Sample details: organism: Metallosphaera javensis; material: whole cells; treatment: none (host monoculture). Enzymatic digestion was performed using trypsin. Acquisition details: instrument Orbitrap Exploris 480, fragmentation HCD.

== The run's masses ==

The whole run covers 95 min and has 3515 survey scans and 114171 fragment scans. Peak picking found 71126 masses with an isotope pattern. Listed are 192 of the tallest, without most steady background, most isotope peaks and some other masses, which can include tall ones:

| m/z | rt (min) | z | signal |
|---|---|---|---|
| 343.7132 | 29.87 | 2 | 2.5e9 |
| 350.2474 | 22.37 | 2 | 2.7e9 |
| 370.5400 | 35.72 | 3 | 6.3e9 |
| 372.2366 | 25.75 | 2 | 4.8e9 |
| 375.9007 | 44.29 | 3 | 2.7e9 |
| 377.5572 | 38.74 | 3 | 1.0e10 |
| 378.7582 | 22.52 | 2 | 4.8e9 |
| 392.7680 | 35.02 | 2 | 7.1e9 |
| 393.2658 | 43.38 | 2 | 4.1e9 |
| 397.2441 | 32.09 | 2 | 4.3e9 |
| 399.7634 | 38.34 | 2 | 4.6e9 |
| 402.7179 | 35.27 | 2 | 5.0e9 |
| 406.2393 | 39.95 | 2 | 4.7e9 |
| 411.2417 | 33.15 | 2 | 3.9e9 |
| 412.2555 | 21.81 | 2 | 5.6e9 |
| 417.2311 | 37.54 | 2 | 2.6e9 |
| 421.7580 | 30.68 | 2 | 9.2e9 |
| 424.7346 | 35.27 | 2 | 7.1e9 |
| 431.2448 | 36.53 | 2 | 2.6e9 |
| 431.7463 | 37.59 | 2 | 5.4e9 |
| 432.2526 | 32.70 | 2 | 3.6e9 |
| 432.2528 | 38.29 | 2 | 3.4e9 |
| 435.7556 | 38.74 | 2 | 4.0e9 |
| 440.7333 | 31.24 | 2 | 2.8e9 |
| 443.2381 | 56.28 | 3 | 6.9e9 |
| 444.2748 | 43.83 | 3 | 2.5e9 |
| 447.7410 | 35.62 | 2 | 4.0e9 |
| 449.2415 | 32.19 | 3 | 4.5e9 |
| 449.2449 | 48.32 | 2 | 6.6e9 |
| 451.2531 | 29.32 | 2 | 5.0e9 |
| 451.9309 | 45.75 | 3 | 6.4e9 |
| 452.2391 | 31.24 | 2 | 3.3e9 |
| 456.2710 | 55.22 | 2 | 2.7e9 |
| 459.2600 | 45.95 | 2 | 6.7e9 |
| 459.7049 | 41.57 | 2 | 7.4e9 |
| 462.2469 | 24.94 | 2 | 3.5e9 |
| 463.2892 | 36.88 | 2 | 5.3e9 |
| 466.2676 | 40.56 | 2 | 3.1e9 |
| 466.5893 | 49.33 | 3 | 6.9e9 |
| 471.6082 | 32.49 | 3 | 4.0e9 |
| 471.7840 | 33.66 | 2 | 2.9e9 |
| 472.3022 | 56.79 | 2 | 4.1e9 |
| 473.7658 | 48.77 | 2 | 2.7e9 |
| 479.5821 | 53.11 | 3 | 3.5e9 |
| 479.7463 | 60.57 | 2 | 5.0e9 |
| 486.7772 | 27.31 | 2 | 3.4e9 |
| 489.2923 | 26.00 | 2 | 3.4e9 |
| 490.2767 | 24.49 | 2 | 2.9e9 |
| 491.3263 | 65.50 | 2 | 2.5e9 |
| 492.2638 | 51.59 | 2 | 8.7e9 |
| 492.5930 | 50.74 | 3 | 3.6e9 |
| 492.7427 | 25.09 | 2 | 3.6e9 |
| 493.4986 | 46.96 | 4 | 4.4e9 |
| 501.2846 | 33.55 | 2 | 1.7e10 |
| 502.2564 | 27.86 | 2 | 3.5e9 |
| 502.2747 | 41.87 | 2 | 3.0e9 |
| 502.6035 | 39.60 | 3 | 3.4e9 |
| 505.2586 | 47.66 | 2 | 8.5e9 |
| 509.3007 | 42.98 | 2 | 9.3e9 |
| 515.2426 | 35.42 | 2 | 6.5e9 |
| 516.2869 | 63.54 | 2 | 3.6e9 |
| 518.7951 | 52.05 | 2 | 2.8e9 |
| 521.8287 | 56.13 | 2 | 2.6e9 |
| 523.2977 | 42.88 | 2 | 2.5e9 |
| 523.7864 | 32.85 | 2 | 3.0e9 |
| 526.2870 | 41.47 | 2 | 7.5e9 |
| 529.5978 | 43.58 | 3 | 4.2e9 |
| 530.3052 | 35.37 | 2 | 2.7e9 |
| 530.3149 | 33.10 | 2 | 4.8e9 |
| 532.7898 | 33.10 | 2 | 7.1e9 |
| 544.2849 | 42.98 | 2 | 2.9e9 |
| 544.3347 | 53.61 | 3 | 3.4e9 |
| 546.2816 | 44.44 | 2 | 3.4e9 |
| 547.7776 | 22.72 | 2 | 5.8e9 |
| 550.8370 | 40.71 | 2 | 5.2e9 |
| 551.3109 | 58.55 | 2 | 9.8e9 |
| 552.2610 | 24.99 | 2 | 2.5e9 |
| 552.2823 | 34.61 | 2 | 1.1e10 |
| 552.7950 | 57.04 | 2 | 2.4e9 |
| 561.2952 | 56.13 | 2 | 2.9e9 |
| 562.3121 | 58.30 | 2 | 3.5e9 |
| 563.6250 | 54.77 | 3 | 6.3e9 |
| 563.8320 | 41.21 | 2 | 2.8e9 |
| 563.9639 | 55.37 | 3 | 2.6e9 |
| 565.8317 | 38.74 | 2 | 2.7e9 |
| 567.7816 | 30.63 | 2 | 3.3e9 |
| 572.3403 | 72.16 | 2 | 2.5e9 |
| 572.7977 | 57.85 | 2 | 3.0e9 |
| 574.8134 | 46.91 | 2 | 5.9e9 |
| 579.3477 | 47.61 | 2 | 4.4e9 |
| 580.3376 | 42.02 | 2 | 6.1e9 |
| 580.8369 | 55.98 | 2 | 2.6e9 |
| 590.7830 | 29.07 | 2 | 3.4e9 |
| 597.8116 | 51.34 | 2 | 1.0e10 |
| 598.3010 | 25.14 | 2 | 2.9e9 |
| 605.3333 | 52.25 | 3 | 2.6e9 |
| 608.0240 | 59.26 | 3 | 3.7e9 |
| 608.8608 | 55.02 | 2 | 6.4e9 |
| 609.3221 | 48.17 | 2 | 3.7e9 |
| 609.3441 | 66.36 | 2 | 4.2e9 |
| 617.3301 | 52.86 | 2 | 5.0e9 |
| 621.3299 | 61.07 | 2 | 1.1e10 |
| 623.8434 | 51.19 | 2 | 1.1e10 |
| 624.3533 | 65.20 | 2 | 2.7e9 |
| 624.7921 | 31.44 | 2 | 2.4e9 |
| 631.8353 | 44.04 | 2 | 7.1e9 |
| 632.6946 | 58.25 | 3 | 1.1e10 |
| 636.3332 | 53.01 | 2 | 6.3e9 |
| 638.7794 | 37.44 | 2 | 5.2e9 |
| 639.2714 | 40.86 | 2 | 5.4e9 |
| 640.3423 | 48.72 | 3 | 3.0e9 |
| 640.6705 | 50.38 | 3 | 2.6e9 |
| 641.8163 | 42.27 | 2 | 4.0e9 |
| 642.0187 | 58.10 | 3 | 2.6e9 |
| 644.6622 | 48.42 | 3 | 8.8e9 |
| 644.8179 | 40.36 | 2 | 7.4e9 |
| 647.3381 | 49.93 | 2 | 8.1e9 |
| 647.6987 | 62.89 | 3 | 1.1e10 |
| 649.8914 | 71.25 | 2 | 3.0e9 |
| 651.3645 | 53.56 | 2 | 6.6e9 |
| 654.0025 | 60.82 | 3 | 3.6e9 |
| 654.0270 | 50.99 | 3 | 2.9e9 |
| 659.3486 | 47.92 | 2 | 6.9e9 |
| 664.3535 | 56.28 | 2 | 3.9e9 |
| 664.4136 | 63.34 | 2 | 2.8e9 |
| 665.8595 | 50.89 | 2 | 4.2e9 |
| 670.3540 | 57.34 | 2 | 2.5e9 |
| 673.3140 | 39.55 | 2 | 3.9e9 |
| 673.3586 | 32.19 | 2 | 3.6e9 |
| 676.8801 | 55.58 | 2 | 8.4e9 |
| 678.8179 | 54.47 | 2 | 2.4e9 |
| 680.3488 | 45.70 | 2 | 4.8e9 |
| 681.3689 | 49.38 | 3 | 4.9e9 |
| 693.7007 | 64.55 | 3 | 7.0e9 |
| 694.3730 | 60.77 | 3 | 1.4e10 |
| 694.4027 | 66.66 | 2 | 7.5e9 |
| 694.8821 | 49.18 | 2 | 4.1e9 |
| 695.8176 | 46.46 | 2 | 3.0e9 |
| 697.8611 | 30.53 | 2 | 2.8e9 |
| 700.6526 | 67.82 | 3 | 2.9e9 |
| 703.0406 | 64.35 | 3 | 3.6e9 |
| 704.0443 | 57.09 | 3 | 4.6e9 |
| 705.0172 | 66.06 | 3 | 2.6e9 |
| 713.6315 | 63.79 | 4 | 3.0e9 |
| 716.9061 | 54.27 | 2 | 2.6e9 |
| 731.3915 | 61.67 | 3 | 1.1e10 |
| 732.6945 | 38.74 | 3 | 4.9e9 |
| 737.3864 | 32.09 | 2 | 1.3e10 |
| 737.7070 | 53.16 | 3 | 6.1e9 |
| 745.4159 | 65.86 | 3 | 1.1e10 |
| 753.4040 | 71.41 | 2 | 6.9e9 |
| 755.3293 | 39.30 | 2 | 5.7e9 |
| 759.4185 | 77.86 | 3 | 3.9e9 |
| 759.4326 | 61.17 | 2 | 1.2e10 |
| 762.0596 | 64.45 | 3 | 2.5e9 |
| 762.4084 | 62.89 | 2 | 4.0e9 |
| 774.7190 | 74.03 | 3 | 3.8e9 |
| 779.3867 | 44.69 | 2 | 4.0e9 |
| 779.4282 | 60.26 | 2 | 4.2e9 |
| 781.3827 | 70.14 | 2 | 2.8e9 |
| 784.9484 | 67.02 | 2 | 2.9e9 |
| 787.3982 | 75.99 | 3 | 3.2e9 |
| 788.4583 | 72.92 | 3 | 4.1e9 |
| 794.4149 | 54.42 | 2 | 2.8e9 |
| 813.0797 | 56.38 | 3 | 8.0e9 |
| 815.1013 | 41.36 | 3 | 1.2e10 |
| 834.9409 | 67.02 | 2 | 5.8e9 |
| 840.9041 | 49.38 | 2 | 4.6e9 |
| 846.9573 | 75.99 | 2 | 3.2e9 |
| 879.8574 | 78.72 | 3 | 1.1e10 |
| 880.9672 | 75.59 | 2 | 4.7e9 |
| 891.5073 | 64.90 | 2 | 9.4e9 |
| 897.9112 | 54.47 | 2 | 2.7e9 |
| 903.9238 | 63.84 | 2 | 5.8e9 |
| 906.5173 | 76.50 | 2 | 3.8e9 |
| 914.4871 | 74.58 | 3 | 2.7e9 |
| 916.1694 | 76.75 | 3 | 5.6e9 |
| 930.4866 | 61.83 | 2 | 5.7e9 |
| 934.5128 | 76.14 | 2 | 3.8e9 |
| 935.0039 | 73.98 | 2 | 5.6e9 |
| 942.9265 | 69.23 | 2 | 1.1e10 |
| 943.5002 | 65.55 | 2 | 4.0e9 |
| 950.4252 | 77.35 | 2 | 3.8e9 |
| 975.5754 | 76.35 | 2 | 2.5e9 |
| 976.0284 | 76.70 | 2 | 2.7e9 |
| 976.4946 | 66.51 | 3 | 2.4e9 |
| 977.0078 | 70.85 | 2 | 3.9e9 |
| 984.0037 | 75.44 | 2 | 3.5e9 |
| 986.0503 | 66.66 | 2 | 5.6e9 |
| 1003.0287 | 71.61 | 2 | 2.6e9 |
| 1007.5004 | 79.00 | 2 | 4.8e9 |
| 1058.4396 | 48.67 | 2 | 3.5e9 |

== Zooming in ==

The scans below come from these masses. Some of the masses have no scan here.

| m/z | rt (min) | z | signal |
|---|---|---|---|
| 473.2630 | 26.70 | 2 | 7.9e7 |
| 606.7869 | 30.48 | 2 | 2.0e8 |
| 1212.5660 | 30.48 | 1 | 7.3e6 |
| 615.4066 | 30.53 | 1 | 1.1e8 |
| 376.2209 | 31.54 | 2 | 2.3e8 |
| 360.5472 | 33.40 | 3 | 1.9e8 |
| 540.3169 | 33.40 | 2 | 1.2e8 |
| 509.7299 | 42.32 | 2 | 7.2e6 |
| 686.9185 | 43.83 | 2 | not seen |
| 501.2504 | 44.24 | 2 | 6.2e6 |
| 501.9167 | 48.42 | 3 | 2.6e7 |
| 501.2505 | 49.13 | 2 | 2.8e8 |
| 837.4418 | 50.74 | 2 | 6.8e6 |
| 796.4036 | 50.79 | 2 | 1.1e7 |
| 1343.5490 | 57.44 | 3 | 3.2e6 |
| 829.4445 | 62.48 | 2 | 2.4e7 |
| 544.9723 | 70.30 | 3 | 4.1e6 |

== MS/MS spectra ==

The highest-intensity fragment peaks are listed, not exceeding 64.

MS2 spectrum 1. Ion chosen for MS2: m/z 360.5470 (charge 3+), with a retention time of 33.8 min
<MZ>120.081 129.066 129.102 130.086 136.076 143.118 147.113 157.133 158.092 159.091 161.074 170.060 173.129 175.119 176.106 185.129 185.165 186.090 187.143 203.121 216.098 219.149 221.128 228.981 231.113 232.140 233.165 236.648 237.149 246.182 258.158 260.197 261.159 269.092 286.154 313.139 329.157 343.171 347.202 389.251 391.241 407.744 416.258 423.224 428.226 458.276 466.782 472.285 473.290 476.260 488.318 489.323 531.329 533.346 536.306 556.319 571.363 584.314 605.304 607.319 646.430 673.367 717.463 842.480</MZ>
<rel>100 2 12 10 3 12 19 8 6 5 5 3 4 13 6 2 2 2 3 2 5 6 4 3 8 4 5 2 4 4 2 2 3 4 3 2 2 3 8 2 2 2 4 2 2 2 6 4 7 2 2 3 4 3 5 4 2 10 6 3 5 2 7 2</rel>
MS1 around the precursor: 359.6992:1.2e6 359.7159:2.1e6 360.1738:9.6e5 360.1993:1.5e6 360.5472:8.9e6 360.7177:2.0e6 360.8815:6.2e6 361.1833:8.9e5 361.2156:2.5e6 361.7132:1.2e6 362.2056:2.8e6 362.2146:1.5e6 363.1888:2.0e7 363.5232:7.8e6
Suggested sequence: FTNALK[Methyl]MLK
Match probability: 90%
Matched peaks:
imm(F) 120.081
y1-H2O 129.102
y1-NH3 130.086
y1 147.113
int(AL-CO) 157.133
int(AL) 185.129
int(TN) 216.098
a2 221.128
b2-H2O 231.113
y2 260.197
y3 391.241
y7-NH3++ 407.744
y7++ 416.258
y8-NH3++ 458.276
y8++ 466.782
y4 533.346
y5 646.430
y6 717.463

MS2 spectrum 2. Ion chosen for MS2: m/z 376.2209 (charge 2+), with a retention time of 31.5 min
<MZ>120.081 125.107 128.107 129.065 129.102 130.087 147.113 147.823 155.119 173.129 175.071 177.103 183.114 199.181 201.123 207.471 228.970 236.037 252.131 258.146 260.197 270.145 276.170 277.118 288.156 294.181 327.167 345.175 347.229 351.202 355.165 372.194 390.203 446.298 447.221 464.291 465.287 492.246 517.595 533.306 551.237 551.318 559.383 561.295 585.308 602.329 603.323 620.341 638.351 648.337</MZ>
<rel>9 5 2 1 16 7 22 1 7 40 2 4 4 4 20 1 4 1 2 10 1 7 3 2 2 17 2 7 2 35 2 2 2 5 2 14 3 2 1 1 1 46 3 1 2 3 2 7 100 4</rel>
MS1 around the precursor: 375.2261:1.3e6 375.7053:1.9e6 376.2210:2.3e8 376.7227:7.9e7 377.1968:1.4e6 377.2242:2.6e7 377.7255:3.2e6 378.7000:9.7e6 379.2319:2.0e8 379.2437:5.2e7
Suggested sequence: LSSLGFK
Match probability: 95%
Matched peaks:
imm(F) 120.081
y1-H2O 129.102
y1-NH3 130.087
y1 147.113
a2 173.129
int(SS) 175.071
b2-H2O 183.114
b2 201.123
int(SLG) 258.146
b3-H2O 270.145
y2-H2O 276.170
b3 288.156
y2 294.181
int(SSLG) 345.175
y3 351.202
y4 464.291
y5-H2O 533.306
y5 551.318
y6-H2O 620.341
y6 638.351

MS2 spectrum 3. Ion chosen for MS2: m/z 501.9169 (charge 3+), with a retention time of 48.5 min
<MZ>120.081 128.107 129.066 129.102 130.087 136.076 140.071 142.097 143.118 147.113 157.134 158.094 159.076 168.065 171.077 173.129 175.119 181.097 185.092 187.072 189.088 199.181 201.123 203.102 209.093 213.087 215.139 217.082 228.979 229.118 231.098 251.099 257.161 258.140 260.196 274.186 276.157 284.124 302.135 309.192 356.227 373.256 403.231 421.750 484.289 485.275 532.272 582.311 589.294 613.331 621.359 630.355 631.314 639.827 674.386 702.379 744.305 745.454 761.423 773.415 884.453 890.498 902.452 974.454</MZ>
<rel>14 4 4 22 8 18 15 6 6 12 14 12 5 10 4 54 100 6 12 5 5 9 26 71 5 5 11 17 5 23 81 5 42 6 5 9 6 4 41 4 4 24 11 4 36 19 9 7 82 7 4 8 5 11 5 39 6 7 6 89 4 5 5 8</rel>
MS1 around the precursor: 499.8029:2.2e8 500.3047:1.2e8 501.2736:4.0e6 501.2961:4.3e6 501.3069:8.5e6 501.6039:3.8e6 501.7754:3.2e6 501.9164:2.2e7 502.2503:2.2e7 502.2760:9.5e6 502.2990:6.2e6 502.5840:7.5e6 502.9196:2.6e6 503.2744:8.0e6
Suggested sequence: SITDLSEELHMTK
Match probability: 90%
Matched peaks:
y1-H2O 129.102
y1-NH3 130.087
y1 147.113
a2 173.129
y3-H2O++ 181.097
b2 201.123
y8 974.454

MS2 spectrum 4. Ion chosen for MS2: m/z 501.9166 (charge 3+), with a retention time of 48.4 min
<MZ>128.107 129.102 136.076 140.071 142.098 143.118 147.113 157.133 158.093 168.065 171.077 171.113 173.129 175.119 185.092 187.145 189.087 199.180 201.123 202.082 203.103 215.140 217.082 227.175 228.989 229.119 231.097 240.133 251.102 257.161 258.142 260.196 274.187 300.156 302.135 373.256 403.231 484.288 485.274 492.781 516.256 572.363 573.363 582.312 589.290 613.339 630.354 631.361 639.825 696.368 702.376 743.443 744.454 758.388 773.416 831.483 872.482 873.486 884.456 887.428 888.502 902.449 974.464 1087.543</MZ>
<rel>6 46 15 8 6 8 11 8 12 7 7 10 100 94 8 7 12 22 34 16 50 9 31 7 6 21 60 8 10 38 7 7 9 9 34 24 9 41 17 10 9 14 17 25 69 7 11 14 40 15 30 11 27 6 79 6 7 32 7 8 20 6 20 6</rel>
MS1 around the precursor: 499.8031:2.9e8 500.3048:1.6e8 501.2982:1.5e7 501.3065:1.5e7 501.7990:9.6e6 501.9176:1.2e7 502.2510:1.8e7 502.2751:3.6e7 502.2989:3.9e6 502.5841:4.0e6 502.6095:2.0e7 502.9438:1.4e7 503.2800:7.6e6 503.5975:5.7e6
The same precursor as scan 3 and at about the same time. Recurring here: that scan's b2, y1 and y8.
Suggested sequence: SITDLSEELHMTK
Match probability: 90%
Matched peaks:
y1-H2O 129.102
y1 147.113
a2 173.129
b2 201.123
y4 516.256
y6 758.388
y7 887.428
y8 974.464
y9 1087.543

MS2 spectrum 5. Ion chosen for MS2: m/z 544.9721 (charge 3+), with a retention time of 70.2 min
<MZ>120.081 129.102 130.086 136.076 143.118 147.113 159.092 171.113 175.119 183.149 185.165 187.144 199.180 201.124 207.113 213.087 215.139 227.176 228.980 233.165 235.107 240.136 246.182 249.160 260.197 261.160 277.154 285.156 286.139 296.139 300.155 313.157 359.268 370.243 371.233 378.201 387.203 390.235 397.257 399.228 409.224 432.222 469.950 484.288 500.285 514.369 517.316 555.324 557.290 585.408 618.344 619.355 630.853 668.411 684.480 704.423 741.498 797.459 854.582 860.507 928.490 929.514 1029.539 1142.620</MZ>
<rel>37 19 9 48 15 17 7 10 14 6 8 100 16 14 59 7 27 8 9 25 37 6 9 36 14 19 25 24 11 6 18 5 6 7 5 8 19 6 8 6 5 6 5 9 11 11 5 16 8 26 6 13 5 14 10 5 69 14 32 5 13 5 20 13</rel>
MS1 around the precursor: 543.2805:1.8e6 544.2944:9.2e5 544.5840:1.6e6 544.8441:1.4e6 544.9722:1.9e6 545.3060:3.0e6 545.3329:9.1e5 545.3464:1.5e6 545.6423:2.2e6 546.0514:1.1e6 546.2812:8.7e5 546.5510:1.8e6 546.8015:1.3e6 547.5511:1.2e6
Suggested sequence: TLYLLTMEIASHLK
Match probability: 99%
Matched peaks:
y1-H2O 129.102
y1-NH3 130.086
imm(Y) 136.076
y1 147.113
a2 187.144
b2 215.139
y2 260.197
b3 378.201
y3 397.257
y7++ 399.228
y4 484.288
y5 555.324
y11-H2O++ 619.355
y6 668.411
y7 797.459
y8 928.490
y9 1029.539
y10 1142.620

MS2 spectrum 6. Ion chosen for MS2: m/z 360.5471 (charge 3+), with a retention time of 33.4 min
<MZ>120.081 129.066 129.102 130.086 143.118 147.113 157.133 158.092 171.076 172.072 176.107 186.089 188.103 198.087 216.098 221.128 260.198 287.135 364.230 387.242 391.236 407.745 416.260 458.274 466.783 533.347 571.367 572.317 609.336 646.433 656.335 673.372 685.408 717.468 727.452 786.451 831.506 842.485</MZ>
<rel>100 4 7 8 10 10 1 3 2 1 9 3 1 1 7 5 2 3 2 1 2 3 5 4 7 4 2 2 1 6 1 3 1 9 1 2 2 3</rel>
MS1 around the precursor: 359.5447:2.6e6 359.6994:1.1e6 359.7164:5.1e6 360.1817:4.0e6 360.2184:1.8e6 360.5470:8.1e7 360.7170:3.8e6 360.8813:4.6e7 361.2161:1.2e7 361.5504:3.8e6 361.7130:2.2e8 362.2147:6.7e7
Same precursor as scan 1 and at about the same time. Recurring here: scan 1's y1, y2, y3, y4, y5, y6, y7++ and y8++.
Suggested sequence: FTNALK[Methyl]MLK
Match probability: 90%
Matched peaks:
imm(F) 120.081
y1-H2O 129.102
y1-NH3 130.086
y1 147.113
int(NA-CO) 158.092
int(NA) 186.089
int(TN-CO) 188.103
int(TN-H2O) 198.087
int(TN) 216.098
a2 221.128
y2 260.198
int(TNA) 287.135
int(LK[Methyl]M) 387.242
y3 391.236
y7-NH3++ 407.745
y7++ 416.260
y8-NH3++ 458.274
y8++ 466.783
y4 533.347
y5 646.433
y6 717.468
y7 831.506

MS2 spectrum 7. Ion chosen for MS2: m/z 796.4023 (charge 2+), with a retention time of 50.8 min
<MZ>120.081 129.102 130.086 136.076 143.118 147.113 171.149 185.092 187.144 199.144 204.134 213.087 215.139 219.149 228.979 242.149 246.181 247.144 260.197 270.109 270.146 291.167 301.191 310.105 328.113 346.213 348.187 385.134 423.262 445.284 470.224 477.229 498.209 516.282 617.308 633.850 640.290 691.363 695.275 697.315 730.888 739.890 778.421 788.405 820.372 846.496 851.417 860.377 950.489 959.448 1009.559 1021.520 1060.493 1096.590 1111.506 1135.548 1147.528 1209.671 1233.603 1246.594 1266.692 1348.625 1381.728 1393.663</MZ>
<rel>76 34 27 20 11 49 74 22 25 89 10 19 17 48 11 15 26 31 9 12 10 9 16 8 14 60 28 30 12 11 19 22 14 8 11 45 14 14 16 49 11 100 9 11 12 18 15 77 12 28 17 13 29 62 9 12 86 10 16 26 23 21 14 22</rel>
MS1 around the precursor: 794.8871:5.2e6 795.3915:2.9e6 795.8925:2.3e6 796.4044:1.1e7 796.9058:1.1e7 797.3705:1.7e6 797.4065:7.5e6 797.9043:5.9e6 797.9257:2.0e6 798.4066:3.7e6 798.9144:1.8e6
Suggested sequence: VVFVSTVYGYEGSGK
Match probability: 99%
Matched peaks:
imm(F) 120.081
y1-H2O 129.102
y1-NH3 130.086
imm(Y) 136.076
y1 147.113
a2 171.149
b2 199.144
y2 204.134
int(VF-CO) 219.149
int(VF) 247.144
y3 291.167
b3 346.213
y4 348.187
b4 445.284
y5 477.229
y6 640.290
y7 697.315
y8 860.377
y9 959.448
y10 1060.493
y11 1147.528
y12 1246.594
y13 1393.663

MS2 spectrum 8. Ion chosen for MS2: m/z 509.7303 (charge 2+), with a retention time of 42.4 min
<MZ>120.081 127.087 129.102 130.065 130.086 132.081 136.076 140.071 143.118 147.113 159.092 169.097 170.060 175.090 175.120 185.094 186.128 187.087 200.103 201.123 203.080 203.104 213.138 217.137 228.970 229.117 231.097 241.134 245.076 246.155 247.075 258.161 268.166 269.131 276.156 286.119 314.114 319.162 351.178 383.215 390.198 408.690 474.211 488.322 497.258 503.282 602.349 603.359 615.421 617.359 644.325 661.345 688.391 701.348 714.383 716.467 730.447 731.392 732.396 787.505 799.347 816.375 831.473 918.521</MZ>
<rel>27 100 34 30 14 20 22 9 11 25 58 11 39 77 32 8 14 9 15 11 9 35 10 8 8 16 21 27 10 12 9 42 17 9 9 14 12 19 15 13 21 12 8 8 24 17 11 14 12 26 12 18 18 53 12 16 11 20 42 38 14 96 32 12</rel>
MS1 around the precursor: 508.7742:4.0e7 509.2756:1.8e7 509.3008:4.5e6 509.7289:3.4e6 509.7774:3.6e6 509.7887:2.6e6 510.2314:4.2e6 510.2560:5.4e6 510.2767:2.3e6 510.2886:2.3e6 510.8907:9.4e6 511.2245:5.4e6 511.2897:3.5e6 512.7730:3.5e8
Suggested sequence: AMDGFNHAR
Match probability: 99%
Matched peaks:
imm(F) 120.081
a2 175.090
y1 175.120
y2 246.155
y6++ 351.178
y3 383.215
y7++ 408.690
y8++ 474.211
y4 497.258
y5 644.325
y6 701.348
y7-NH3 799.347
y7 816.375

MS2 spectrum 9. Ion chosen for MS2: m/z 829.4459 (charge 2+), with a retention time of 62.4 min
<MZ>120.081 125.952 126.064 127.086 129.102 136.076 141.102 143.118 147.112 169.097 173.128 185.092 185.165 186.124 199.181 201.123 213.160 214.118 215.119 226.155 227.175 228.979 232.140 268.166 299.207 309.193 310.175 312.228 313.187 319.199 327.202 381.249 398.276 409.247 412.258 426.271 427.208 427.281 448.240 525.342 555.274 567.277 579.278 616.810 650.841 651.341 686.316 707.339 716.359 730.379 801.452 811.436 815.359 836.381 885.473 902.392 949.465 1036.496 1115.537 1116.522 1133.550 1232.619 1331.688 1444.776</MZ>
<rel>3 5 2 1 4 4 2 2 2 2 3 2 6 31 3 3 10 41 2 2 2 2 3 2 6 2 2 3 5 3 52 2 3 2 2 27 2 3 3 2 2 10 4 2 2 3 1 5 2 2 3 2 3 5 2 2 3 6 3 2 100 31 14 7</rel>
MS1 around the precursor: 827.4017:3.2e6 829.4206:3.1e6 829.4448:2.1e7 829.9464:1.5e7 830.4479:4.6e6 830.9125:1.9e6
Suggested sequence: NVLVVPSLEQME[Methyl]SAK
Match probability: 45%
Alternatives: NVLVVPSLEQMESAK[Methyl] - 15%
The fragments leave the site open.
Matched peaks under the best match:
y1-H2O 129.102
y1 147.112
int(PS) 185.092
int(VL-CO) 185.165
a2 186.124
y2-NH3 201.123
int(VL) 213.160
b2 214.118
a3 299.207
b3-H2O 309.193
b3-NH3 310.175
int(VLV) 312.228
b3 327.202
a4 398.276
b4-NH3 409.247
b4 426.271
y4 448.240
b5 525.342
int(PSLEQ) 555.274
y10++ 567.277
y5 579.278
y11++ 616.810
int(PSLEQM) 686.316
y6 707.339
y7 836.381
y8 949.465
y9 1036.496
y10-H2O 1115.537
y10-NH3 1116.522
y10 1133.550
y11 1232.619
y12 1331.688
y13 1444.776

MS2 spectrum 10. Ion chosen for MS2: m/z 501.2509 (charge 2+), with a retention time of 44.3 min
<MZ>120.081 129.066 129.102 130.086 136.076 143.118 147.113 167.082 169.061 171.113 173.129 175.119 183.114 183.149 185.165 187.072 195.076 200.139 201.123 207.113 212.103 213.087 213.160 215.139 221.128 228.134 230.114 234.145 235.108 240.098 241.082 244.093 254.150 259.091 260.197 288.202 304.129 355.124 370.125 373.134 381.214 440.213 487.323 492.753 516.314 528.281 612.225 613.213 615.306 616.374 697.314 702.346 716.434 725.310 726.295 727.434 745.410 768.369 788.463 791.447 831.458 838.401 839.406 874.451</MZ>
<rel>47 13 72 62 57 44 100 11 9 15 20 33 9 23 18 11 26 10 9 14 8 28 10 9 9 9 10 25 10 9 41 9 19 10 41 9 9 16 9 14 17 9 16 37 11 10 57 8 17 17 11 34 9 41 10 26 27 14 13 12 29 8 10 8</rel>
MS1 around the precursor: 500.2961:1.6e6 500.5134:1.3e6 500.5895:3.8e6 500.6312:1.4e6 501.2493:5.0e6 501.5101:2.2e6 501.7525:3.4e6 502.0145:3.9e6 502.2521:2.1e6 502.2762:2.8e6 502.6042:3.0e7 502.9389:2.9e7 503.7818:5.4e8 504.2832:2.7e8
Suggested sequence: EGISSFFSK
Match probability: 99%
Matched peaks:
imm(F) 120.081
y1-H2O 129.102
y1-NH3 130.086
y1 147.113
b2-H2O 169.061
b2 187.072
y2 234.145
y3 381.214
y4 528.281
y6 702.346

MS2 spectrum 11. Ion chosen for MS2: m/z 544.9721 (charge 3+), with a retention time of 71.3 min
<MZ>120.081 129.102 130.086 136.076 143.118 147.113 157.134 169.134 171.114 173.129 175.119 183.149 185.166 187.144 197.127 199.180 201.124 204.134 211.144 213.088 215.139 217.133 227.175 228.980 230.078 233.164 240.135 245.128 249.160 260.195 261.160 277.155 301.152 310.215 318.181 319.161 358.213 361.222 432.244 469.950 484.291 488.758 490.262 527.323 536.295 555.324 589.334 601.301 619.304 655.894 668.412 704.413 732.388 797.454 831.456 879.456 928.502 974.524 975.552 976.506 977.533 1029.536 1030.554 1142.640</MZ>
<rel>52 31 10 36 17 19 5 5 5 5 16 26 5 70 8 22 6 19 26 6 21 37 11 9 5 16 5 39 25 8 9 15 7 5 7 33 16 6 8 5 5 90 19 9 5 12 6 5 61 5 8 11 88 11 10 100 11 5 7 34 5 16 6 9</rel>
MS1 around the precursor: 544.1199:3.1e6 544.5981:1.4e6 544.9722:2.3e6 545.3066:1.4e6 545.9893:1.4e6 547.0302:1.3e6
Same precursor as scan 5. Shared peaks include that scan's y2, y4, y5, y6, y7, y8, y9 and y10.
Suggested sequence: TLYLLTMEIASHLK
Match probability: 99%
Matched peaks:
y1-H2O 129.102
y1-NH3 130.086
imm(Y) 136.076
y1 147.113
a2 187.144
b2-H2O 197.127
b2 215.139
y2 260.195
y4 484.291
y5 555.324
y6 668.412
y7 797.454
y8 928.502
y9 1029.536
y10 1142.640

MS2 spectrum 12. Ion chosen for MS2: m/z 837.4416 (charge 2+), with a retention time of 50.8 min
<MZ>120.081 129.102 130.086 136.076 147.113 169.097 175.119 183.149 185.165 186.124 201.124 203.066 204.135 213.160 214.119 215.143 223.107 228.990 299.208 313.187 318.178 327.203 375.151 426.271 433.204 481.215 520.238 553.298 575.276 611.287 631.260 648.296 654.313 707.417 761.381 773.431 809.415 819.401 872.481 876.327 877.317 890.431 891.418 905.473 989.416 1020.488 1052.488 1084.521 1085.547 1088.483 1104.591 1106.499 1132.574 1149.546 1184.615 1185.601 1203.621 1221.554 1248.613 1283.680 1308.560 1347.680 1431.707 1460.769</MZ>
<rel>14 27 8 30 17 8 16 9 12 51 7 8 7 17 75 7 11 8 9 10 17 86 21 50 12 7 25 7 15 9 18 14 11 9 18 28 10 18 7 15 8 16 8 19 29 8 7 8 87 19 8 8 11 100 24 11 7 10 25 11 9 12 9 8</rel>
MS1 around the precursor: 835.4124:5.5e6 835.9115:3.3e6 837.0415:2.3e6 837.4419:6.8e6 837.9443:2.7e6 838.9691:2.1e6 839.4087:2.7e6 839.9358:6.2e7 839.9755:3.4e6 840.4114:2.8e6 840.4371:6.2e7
Suggested sequence: NVLVVPSLEQM[Oxidation]E[Methyl]SAK
Match probability: 20%
Alternatives: NVLVVPSLE[Methyl]QM[Oxidation]ESAK - 20%
The fragments leave the site open.
Matched peaks under the best match:
y1-H2O 129.102
y1-NH3 130.086
y1 147.113
a2 186.124
y2-NH3 201.124
b2 214.119
a3 299.208
b3 327.203
b4 426.271
y10++ 575.276
y9 1052.488
y10-CH4SO 1085.547
y10 1149.546
y11-CH4SO 1184.615
y11 1248.613
y12-CH4SO 1283.680
y12 1347.680
y13 1460.769

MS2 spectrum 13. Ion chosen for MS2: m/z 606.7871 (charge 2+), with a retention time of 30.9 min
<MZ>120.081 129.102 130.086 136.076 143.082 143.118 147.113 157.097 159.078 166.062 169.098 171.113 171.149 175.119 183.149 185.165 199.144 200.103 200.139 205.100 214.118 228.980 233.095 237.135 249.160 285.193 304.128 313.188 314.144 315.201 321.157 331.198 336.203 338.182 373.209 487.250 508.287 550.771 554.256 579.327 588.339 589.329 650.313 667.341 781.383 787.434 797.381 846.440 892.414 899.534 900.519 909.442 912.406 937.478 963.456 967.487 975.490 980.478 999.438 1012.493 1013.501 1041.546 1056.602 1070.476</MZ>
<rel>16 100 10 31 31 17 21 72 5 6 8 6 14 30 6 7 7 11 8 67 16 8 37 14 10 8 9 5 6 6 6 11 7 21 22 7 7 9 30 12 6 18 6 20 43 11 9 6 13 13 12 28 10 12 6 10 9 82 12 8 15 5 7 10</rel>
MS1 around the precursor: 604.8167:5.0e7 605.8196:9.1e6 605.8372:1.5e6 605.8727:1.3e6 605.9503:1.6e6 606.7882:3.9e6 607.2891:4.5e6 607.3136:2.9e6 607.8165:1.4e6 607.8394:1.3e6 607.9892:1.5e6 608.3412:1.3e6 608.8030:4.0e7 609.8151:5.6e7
Suggested sequence: AAASDFYNPEK
Match probability: 90%
Matched peaks:
imm(F) 120.081
y1-H2O 129.102
y1-NH3 130.086
imm(Y) 136.076
b2 143.082
y1 147.113
b3 214.118
y3 373.209
y4 487.250
y5 650.313
y6 797.381
y7 912.406
y8 999.438
y9 1070.476

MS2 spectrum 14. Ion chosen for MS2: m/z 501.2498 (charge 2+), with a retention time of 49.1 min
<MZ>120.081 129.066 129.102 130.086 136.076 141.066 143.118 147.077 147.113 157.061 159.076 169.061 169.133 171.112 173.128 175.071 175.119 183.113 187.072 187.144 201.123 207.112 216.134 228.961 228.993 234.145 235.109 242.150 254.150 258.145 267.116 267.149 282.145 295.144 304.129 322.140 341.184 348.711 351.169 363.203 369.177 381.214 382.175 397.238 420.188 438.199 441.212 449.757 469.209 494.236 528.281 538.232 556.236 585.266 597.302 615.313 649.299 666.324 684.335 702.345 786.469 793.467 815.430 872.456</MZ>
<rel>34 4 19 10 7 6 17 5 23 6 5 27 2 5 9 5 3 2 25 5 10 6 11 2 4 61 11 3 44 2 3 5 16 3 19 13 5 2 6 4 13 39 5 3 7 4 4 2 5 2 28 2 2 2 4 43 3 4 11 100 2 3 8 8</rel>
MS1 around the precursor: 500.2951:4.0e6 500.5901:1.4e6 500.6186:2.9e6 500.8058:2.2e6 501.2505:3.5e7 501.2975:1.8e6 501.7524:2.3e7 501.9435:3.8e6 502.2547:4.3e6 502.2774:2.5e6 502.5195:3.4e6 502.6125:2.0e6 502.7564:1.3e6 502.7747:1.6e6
Same precursor as scan 10, but 5 min later. Shared peaks include that scan's b2, y1, y2, y3, y4 and y6.
Suggested sequence: EGISSFFSK
Match probability: 99%
Matched peaks:
imm(F) 120.081
y1-H2O 129.102
y1-NH3 130.086
int(GI-CO) 143.118
int(SS-CO) 147.077
y1 147.113
int(SS-H2O) 157.061
a2 159.076
b2-H2O 169.061
int(GI) 171.112
int(IS-CO) 173.128
int(SS) 175.071
int(IS-H2O) 183.113
b2 187.072
int(IS) 201.123
int(SF-CO) 207.112
y2-H2O 216.134
y2 234.145
int(SF) 235.109
int(GIS) 258.145
int(FF-CO) 267.149
b3-H2O 282.145
int(FF) 295.144
int(SSF-H2O) 304.129
int(SSF) 322.140
y3-H2O 363.203
b4-H2O 369.177
y3 381.214
int(SFF) 382.175
int(SSFF) 469.209
y4 528.281
y5-H2O 597.302
y5 615.313
y6-H2O 684.335
y6 702.345
y7 815.430
y8 872.456

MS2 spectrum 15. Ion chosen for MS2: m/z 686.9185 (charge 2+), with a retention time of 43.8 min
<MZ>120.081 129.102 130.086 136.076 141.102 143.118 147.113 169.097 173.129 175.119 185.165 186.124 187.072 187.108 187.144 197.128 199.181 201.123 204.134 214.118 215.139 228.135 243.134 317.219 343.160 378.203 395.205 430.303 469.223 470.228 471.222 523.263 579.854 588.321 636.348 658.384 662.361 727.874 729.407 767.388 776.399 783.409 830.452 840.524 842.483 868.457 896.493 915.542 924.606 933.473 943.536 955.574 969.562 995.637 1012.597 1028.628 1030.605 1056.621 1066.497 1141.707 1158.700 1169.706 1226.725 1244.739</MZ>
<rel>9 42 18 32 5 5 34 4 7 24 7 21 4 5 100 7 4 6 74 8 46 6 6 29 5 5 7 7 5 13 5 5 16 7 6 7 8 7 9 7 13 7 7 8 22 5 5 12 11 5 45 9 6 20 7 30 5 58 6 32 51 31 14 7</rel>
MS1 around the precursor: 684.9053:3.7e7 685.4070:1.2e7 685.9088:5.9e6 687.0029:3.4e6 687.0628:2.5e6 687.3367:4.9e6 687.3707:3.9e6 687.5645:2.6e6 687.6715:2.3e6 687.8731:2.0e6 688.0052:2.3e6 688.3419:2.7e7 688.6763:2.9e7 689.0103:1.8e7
Suggested sequence: TIYAGRPAIIIGK
Match probability: 99%
Matched peaks:
y1-H2O 129.102
y1-NH3 130.086
imm(Y) 136.076
int(PA-CO) 141.102
y1 147.113
int(PA) 169.097
y2-H2O 186.124
y2-NH3 187.108
a2 187.144
b2-H2O 197.128
y2 204.134
b2 215.139
y3 317.219
b3 378.203
y4 430.303
y11++ 579.854
b6 662.361
b8 830.452
a9 915.542
y9 924.606
b9 943.536
y10 995.637
a10 1028.628
b10 1056.621
a11 1141.707
y11 1158.700
b11 1169.706
b12 1226.725

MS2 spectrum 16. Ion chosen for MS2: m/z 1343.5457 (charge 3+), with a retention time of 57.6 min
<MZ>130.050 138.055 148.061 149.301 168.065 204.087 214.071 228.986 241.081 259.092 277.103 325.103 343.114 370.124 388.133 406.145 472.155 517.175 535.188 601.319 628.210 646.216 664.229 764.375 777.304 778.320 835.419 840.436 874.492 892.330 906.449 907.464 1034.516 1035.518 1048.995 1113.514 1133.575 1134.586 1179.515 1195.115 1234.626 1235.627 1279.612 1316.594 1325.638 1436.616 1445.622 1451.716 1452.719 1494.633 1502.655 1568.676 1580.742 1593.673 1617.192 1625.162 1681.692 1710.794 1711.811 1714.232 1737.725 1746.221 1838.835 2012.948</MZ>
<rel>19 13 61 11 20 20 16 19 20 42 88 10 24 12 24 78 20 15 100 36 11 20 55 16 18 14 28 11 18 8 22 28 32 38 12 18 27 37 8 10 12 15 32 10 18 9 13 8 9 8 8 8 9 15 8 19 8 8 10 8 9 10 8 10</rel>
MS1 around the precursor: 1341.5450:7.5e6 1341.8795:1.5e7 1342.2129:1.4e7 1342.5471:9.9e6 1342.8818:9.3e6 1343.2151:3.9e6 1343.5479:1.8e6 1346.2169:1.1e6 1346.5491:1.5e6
Suggested sequence: unidentified

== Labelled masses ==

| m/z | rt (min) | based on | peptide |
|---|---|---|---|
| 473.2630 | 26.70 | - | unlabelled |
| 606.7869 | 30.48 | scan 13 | AAASDFYNPEK |
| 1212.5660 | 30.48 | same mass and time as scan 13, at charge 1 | AAASDFYNPEK |
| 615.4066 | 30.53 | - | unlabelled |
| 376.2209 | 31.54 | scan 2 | LSSLGFK |
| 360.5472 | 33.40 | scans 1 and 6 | FTNALK[Methyl]MLK |
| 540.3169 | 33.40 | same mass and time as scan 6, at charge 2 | FTNALK[Methyl]MLK |
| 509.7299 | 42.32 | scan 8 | AMDGFNHAR |
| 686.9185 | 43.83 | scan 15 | TIYAGRPAIIIGK |
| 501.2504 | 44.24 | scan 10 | EGISSFFSK |
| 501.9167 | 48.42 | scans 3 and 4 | SITDLSEELHMTK |
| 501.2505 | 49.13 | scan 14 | EGISSFFSK |
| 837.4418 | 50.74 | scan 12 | NVLVVPSLEQM[Oxidation]E[Methyl]SAK (only a guess) |
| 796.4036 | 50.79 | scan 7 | VVFVSTVYGYEGSGK |
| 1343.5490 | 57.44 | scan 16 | unlabelled |
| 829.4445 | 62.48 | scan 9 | NVLVVPSLEQME[Methyl]SAK (only a guess) |
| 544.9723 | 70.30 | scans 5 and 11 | TLYLLTMEIASHLK |